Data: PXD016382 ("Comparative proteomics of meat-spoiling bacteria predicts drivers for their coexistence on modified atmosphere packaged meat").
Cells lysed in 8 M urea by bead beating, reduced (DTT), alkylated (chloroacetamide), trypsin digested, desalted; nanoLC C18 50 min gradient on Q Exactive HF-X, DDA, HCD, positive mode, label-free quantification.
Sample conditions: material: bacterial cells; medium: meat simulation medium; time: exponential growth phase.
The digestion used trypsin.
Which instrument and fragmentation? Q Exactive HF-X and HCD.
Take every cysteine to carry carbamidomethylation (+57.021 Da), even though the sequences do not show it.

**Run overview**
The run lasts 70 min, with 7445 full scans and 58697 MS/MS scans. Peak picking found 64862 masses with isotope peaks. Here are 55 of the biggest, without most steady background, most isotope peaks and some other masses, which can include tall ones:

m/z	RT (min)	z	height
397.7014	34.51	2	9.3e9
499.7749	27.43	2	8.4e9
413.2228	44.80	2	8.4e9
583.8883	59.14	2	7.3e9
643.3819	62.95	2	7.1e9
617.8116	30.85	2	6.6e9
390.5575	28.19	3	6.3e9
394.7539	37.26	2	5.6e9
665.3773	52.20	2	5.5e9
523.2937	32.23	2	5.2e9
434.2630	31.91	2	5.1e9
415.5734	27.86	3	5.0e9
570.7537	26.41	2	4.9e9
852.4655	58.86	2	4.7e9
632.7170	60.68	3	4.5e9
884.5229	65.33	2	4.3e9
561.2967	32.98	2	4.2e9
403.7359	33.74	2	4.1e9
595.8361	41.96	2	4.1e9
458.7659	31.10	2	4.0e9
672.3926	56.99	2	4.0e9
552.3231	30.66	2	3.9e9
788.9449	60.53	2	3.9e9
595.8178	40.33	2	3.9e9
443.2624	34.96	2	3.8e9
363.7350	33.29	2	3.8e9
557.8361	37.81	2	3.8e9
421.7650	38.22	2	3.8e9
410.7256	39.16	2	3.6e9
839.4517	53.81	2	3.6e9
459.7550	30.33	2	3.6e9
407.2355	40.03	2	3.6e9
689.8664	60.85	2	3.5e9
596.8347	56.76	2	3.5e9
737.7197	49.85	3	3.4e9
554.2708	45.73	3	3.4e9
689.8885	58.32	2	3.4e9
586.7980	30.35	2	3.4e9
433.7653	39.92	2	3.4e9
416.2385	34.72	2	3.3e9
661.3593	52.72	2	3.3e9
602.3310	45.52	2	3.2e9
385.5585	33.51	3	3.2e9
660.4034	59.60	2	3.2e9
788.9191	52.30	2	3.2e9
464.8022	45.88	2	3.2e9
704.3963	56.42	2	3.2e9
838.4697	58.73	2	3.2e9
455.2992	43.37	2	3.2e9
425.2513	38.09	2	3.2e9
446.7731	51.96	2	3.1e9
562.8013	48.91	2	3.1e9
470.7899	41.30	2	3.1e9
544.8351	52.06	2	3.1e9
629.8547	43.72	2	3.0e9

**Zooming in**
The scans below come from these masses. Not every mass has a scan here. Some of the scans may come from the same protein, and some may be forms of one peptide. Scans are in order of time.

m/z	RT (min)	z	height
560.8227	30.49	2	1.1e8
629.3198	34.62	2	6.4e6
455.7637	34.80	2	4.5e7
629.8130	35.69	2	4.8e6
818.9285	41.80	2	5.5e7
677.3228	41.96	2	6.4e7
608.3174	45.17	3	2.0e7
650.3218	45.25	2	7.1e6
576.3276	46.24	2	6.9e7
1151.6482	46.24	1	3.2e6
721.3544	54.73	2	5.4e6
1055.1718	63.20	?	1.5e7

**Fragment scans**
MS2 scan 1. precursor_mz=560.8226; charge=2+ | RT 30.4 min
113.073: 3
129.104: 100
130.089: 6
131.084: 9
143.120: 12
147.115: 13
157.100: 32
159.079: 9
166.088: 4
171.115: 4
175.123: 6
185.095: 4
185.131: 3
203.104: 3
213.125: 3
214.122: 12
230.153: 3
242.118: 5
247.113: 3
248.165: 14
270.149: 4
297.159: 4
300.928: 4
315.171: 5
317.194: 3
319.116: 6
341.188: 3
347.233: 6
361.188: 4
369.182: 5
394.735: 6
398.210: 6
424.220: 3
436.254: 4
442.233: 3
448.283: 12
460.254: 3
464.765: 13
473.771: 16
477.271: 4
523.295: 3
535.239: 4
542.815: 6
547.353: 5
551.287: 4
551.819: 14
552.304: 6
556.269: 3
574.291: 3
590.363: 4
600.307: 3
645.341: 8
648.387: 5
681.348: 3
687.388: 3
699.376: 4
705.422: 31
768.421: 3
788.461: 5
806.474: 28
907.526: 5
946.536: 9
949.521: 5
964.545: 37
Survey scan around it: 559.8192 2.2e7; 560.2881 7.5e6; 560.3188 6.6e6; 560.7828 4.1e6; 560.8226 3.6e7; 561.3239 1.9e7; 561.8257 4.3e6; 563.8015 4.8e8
Fragment assignments: 129.104 a2, 130.089 y1-NH3, 131.084 GT-CO internal, 147.115 y1, 157.100 b2, 159.079 GT internal, 185.095 TT-H2O internal, 203.104 TT internal, 214.122 b3, 230.153 y2-H2O, 248.165 y2, 297.159 b4-H2O, 315.171 b4, 347.233 y3, 394.735 y8-H2O²⁺, 398.210 b5-H2O, 448.283 y4, 473.771 y10-H2O²⁺, 547.353 y5, 551.819 precursor-H2O²⁺, 552.304 precursor-NH3²⁺, 574.291 b7, 705.422 y7, 788.461 y8-H2O, 806.474 y8, 907.526 y9, 946.536 y10-H2O, 964.545 y10
Proposed sequence: GVGTTGTVTVTK 99%
Source protein: 33 kDa chaperonin (hslO, A0A1D2KFB8)

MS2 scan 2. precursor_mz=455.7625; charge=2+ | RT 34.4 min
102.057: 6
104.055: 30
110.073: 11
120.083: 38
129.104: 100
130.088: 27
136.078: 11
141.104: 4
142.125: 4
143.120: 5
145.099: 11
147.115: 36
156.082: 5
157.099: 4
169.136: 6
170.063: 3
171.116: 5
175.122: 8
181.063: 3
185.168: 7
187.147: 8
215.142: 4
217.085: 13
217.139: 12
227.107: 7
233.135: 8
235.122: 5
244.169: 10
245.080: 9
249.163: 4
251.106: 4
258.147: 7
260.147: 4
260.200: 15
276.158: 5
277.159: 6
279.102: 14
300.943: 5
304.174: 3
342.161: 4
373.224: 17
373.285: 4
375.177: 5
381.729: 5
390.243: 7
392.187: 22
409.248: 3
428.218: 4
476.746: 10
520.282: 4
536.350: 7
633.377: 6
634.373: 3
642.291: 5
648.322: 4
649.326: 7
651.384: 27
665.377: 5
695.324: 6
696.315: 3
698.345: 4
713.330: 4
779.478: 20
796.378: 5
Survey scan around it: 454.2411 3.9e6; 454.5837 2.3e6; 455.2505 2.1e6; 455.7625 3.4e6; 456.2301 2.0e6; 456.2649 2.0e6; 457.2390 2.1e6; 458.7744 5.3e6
Fragment assignments: 104.055 immonium M, 129.104 y1-H2O, 130.088 y1-NH3, 136.078 immonium Y, 147.115 y1, 260.147 b2, 260.200 y2, 373.285 y3, 375.177 b3, 381.729 y6-NH3²⁺, 390.243 y6²⁺, 392.187 DYL internal, 520.282 KDYL internal, 536.350 y4, 633.377 y5-H2O, 651.384 y5, 779.478 y6
Proposed sequence: MKDYLIK 99%
Source protein: 33 kDa chaperonin (hslO, A0A1D2KFB8)

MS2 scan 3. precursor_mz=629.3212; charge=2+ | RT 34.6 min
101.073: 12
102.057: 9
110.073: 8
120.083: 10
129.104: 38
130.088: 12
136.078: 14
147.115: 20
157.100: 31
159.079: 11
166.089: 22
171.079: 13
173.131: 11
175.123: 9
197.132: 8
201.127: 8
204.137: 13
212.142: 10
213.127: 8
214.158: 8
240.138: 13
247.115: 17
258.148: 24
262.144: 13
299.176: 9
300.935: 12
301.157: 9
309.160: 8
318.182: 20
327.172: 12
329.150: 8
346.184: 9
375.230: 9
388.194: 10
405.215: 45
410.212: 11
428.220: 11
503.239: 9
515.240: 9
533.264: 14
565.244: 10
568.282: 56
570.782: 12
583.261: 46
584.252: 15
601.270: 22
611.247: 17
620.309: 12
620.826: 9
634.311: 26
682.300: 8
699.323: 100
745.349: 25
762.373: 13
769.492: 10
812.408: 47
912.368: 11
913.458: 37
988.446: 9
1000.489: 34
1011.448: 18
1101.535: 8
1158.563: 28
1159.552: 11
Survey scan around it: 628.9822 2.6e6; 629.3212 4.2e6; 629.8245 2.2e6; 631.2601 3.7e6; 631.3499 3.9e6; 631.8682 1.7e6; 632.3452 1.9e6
Fragment assignments: 129.104 a2, 130.088 y1-NH3, 136.078 immonium Y, 147.115 y1, 157.100 b2, 159.079 GT internal, 204.137 y2, 240.138 b3-H2O, 258.148 b3, 301.157 y3-NH3, 318.182 y3, 327.172 b4-H2O, 346.184 TIM internal, 405.215 y4, 428.220 b5-H2O, 568.282 y5, 570.782 y11-H2O²⁺, 620.309 precursor-H2O²⁺, 682.300 y6-NH3, 699.323 y6, 812.408 y7, 913.458 y8, 1000.489 y9, 1101.535 y10, 1158.563 y11
Proposed sequence: VGTSTIMYSNGK 99%
Source protein: Glutamate 5-kinase (proB, A0A1D2KX62)

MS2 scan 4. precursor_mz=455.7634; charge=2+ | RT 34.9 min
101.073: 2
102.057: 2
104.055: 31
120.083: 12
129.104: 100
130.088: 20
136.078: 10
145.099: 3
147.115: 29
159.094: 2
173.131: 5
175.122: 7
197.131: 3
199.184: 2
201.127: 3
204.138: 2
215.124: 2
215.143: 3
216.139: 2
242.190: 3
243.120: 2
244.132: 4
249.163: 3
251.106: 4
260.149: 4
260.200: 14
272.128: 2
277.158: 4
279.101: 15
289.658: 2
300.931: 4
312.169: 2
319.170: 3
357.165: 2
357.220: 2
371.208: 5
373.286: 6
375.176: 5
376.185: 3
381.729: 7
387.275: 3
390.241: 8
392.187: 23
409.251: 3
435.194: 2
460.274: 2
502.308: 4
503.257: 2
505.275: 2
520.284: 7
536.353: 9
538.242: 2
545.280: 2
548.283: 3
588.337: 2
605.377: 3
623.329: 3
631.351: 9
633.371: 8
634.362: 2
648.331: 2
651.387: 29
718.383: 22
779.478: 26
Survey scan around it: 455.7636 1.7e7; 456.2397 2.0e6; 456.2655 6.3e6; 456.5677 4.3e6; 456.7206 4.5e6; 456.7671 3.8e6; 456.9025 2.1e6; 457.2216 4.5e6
Same precursor as scan 2 and at about the same time. Shared peaks include scan 2's b3, y1, y2, y3, y4, y5, y6 and y6²⁺.
Fragment assignments: 104.055 immonium M, 129.104 y1-H2O, 130.088 y1-NH3, 136.078 immonium Y, 147.115 y1, 242.190 y2-H2O, 243.120 b2-NH3, 260.149 b2, 260.200 y2, 357.165 b3-H2O, 373.286 y3, 375.176 b3, 381.729 y6-NH3²⁺, 390.241 y6²⁺, 392.187 DYL internal, 505.275 DYLI internal, 520.284 KDYL internal, 536.353 y4, 538.242 b4, 633.371 y5-H2O, 634.362 y5-NH3, 651.387 y5, 779.478 y6
Proposed sequence: MKDYLIK 95%
Source protein: 33 kDa chaperonin (hslO, A0A1D2KFB8)

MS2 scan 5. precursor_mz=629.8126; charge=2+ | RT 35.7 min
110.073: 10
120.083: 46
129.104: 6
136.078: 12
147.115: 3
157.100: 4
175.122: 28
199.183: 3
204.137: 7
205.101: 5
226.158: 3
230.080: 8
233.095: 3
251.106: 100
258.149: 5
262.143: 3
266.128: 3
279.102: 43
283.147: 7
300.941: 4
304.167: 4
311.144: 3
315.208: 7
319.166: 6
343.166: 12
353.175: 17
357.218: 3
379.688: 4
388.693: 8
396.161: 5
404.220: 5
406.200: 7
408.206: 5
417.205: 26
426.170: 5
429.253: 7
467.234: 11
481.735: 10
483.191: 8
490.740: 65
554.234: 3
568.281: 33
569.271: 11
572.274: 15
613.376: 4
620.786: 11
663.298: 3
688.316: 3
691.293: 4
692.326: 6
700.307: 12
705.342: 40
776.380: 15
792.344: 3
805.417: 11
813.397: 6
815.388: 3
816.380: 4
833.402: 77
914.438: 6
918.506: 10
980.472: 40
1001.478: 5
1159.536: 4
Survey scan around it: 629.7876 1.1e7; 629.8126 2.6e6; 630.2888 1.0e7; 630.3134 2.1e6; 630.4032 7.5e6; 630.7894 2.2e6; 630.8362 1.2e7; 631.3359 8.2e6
Relative to scan 3, the neutral mass is about 0.98 Da heavier. The peaks in common include that scan's b2, b3, y1 and y2. Moved by the same mass: that scan's y3 to 319.166, y4 to 406.200, y5 to 569.271, y6 to 700.307, y7 to 813.397.
Fragment assignments: 129.104 a2, 136.078 immonium Y, 147.115 y1, 157.100 b2, 204.137 y2, 258.149 b3, 319.166 y3, 406.200 y4, 569.271 y5, 700.307 y6, 813.397 y7, 914.438 y8, 1001.478 y9, 1159.536 y11
Proposed sequence: VGTSTIMYSN(+0.98)GK 90%
Source protein: Glutamate 5-kinase (proB, A0A1D2KX62)

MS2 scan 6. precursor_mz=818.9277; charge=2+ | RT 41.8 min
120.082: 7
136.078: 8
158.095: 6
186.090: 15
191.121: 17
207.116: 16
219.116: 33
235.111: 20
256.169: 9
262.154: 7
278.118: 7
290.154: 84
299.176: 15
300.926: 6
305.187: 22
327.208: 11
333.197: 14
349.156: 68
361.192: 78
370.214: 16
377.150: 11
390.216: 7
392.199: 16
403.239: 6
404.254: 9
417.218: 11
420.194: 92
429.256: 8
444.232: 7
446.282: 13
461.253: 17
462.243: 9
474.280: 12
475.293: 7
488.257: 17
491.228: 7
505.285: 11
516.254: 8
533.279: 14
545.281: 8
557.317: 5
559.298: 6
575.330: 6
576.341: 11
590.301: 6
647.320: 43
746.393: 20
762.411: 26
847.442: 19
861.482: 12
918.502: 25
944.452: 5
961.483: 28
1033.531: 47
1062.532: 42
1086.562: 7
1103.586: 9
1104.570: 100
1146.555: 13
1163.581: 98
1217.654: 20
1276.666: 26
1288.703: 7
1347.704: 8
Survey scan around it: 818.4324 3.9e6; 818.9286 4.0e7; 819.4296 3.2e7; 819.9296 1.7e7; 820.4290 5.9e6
Fragment assignments: 120.082 immonium F, 158.095 y1-NH3, 191.121 a2, 219.116 b2, 256.169 AAI internal, 262.154 y2, 290.154 b3, 333.197 a4, 361.192 b4, 390.216 y3, 403.239 FAAI internal, 444.232 y4-NH3, 446.282 a5, 461.253 y4, 474.280 b5, 557.317 b6-H2O, 575.330 b6, 590.301 y5, 647.320 y6, 746.393 y7, 847.442 y8, 944.452 y9-NH3, 961.483 y9, 1062.532 y10, 1146.555 y11-NH3, 1163.581 y11, 1276.666 y12, 1347.704 y13
Proposed sequence: AFAAITTNTVGEAQSR 99%
Source protein: 33 kDa chaperonin (hslO, A0A1D2KFB8)
Another precursor seems to contribute: AYNAIANGVGETAVSAK (2+, m/z 818.43): 235.111 b2, 305.187 y3, 349.156 b3, 404.254 y4, 420.194 b4, 475.293 y5, 533.279 b5, 576.341 y6, 762.411 y8, 861.482 y9, 918.502 y10, 1103.586 y12

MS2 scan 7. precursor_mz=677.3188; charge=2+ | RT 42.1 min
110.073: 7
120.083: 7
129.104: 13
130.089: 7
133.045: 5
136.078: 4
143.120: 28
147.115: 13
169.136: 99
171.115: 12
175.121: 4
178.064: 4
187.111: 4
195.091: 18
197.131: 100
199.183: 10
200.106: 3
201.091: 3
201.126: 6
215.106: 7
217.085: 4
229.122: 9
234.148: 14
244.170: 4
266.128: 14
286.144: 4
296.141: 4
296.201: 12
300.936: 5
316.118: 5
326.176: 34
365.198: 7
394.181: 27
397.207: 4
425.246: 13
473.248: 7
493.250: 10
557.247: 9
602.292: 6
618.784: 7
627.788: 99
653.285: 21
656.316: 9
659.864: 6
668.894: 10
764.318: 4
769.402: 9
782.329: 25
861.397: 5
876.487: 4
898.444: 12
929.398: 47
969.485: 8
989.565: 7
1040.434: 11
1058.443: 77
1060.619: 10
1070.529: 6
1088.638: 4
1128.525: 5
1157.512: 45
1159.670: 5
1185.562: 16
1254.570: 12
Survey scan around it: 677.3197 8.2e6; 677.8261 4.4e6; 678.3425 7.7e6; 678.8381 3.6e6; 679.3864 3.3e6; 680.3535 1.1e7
Fragment assignments: 120.083 immonium F, 129.104 y1-H2O, 130.089 y1-NH3, 133.045 immonium C(cam), 147.115 y1, 169.136 a2, 197.131 b2, 201.126 VE-CO internal, 229.122 VE internal, 234.148 y2, 296.201 b3, 326.176 PVE internal, 394.181 y3, 425.246 b4, 473.248 PVEF internal, 493.250 y4, 602.292 PVEFE internal, 618.784 y10-H2O²⁺, 627.788 y10²⁺, 653.285 y5, 764.318 y6-H2O, 782.329 y6, 861.397 b7, 929.398 y7, 1040.434 y8-H2O, 1058.443 y8, 1157.512 y9, 1254.570 y10
Proposed sequence: VPVEFECVCSK 90%
Source protein: 33 kDa chaperonin (hslO, A0A1D2KFB8)
Another precursor seems to contribute: GHAVITELTGEVK (2+, m/z 677.38): 195.091 b2, 266.128 b3, 365.198 b4, 989.565 y9, 1088.638 y10, 1159.670 y11

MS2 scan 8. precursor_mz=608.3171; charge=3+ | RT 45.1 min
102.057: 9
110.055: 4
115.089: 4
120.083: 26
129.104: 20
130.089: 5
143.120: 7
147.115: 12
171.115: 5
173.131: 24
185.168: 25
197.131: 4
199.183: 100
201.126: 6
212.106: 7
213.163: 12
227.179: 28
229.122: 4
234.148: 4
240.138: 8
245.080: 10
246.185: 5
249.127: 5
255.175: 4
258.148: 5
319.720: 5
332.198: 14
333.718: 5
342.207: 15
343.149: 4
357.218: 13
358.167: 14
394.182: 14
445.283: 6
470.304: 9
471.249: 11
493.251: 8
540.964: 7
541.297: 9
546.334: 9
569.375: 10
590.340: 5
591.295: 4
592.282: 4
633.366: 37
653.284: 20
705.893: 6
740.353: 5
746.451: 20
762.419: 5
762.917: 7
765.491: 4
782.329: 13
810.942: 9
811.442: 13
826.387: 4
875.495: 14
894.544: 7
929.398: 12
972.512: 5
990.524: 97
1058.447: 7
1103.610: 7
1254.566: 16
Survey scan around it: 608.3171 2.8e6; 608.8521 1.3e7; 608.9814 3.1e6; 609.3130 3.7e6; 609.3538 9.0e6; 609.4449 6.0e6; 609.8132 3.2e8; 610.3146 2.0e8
Against scan 7, this peptide measures about 469.31 Da heavier. Shared peaks include scan 7's y2, y3, y4, y5, y6, y7, y8 and y10. Moved by the same mass: scan 7's b3 to 765.491 (b7 here), b4 to 894.544 (b8 here).
Fragment assignments: 102.057 immonium E, 120.083 immonium F, 129.104 y1-H2O, 130.089 y1-NH3, 147.115 y1, 185.168 a2, 213.163 b2, 234.148 y2, 333.718 b6²⁺, 342.207 b3, 357.218 EKV internal, 394.182 y3, 470.304 b4, 493.251 y4, 569.375 b5, 653.284 y5, 765.491 b7, 782.329 y6, 894.544 b8, 929.398 y7, 1058.447 y8, 1254.566 y10
Proposed sequence: VLEKVPVEFECVCSK 99%
Source protein: 33 kDa chaperonin (hslO, A0A1D2KFB8)
Another precursor seems to contribute: LIDELSTINAK (2+, m/z 608.85): 227.179 b2, 332.198 y3, 445.283 y4, 471.249 b4, 546.334 y5, 633.366 y6, 746.451 y7, 875.495 y8, 990.524 y9, 1103.610 y10

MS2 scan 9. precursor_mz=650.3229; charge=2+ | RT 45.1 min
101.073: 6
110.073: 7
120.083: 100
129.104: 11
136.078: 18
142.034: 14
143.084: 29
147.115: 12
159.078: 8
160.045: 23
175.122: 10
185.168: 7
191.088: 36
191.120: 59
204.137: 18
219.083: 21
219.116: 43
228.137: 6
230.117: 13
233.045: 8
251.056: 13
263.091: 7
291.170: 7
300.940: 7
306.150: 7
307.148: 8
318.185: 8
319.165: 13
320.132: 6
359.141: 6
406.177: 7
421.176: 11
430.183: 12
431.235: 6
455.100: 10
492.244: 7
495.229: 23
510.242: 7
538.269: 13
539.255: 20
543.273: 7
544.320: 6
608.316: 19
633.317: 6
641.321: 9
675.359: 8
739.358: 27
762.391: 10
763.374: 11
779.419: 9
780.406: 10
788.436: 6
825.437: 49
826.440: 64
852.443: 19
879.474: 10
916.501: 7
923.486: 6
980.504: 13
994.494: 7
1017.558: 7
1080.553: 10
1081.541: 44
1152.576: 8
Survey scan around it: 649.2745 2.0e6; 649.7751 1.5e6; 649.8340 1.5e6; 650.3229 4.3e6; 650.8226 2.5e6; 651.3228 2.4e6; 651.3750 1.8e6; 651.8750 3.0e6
Fragment assignments: 129.104 y1-H2O, 147.115 y1, 191.088 a2, 204.137 y2, 219.083 b2, 230.117 TGA internal, 291.170 y3, 320.132 b3, 359.141 b4-H2O, 430.183 b5-H2O, 495.229 y5, 543.273 b6-H2O, 544.320 y6-CH4SO, 608.316 y6, 675.359 y7-CH4SO, 739.358 y7, 852.443 y8, 916.501 y10-CH4SO, 923.486 y9, 980.504 y10, 1017.558 y11-CH4SO
Proposed sequence: SMTGALMLGM(+15.99)SGK 90%
Source protein: 33 kDa chaperonin (hslO, A0A1D2KFB8)

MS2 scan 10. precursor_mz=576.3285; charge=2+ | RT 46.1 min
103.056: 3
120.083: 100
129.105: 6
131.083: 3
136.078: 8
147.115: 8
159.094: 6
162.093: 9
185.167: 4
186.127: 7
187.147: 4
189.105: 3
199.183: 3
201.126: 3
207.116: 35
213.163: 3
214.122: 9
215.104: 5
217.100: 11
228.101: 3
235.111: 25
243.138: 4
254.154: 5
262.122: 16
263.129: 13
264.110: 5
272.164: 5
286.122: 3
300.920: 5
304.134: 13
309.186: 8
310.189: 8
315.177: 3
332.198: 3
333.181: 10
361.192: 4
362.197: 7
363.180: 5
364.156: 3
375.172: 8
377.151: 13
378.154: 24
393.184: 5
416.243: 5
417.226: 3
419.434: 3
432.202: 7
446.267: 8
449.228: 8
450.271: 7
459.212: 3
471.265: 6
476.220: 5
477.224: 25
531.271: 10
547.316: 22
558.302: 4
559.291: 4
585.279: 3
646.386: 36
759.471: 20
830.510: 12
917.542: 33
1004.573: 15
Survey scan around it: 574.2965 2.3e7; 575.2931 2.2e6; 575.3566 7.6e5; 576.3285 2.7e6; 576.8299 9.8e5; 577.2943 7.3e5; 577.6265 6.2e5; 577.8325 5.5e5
Fragment assignments: 120.083 immonium F, 129.105 y1-H2O, 147.115 y1, 185.167 IV-CO internal, 201.126 VT internal, 207.116 a2, 213.163 IV internal, 217.100 b2-H2O, 235.111 b2, 254.154 SAI-H2O internal, 272.164 SAI internal, 304.134 b3-H2O, 333.181 y3, 375.172 b4-H2O, 393.184 b4, 446.267 y4, 450.271 y9-H2O²⁺, 547.316 y5, 646.386 y6, 759.471 y7, 830.510 y8, 917.542 y9, 1004.573 y10
Proposed sequence: FSSAIVTLGEK 99%
Source protein: 33 kDa chaperonin (hslO, A0A1D2KFB8)

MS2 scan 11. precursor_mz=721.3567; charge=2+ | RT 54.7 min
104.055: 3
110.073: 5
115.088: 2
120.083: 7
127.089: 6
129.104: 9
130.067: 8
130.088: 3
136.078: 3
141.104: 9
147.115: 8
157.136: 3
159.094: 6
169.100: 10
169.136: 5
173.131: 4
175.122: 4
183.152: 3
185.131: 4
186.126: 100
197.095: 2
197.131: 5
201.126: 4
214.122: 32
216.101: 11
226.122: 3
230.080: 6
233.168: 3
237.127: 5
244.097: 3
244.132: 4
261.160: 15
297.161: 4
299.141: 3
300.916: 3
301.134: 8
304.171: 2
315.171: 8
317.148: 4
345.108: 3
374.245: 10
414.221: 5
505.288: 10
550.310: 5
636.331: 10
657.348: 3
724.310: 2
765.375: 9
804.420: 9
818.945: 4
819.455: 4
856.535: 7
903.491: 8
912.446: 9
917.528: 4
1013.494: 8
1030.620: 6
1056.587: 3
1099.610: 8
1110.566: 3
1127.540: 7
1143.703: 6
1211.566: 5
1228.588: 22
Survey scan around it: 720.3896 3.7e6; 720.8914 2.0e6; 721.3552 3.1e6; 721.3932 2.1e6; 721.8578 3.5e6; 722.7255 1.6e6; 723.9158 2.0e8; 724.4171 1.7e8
Fragment assignments: 104.055 immonium M, 120.083 immonium F, 129.104 y1-H2O, 130.088 y1-NH3, 147.115 y1, 173.131 VT-CO internal, 186.126 a2, 197.095 b2-NH3, 201.126 VT internal, 214.122 b2, 216.101 TN internal, 244.132 y2-NH3, 261.160 y2, 297.161 b3-H2O, 299.141 TNT-H2O internal, 315.171 b3, 317.148 TNT internal, 374.245 y3, 505.288 y4, 636.331 y5, 765.375 y6, 912.446 y7, 1013.494 y8, 1127.540 y9, 1211.566 y10-NH3, 1228.588 y10
Proposed sequence: NVTNTFEMMLNK 99%
Source protein: Glutamate 5-kinase (proB, A0A1D2KX62)

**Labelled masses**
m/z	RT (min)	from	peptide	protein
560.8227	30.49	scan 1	GVGTTGTVTVTK	hslO
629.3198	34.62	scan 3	VGTSTIMYSNGK	proB
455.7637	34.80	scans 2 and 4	MKDYLIK	hslO
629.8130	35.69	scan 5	VGTSTIMYSN(+0.98)GK	proB
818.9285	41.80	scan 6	AFAAITTNTVGEAQSR	hslO
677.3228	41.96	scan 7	VPVEFECVCSK	hslO
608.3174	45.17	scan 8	VLEKVPVEFECVCSK	hslO
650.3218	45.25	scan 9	SMTGALMLGM(+15.99)SGK	hslO
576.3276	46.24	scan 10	FSSAIVTLGEK	hslO
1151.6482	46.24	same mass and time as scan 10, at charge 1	FSSAIVTLGEK	hslO
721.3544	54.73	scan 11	NVTNTFEMMLNK	proB
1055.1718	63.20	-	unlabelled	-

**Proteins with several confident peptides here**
- Scans 1, 2, 4, 6, 7, 8, 9 and 10: 7 peptides of 33 kDa chaperonin (hslO, A0A1D2KFB8). These scans cover residues 1-7, 17-32, 46-58, 111-122, 227-241 and 244-254 of its 294 residues.
- Scans 3, 5 and 11: 2 peptides of Glutamate 5-kinase (proB, A0A1D2KX62). These scans cover residues 15-26 and 120-131 of its 266 residues.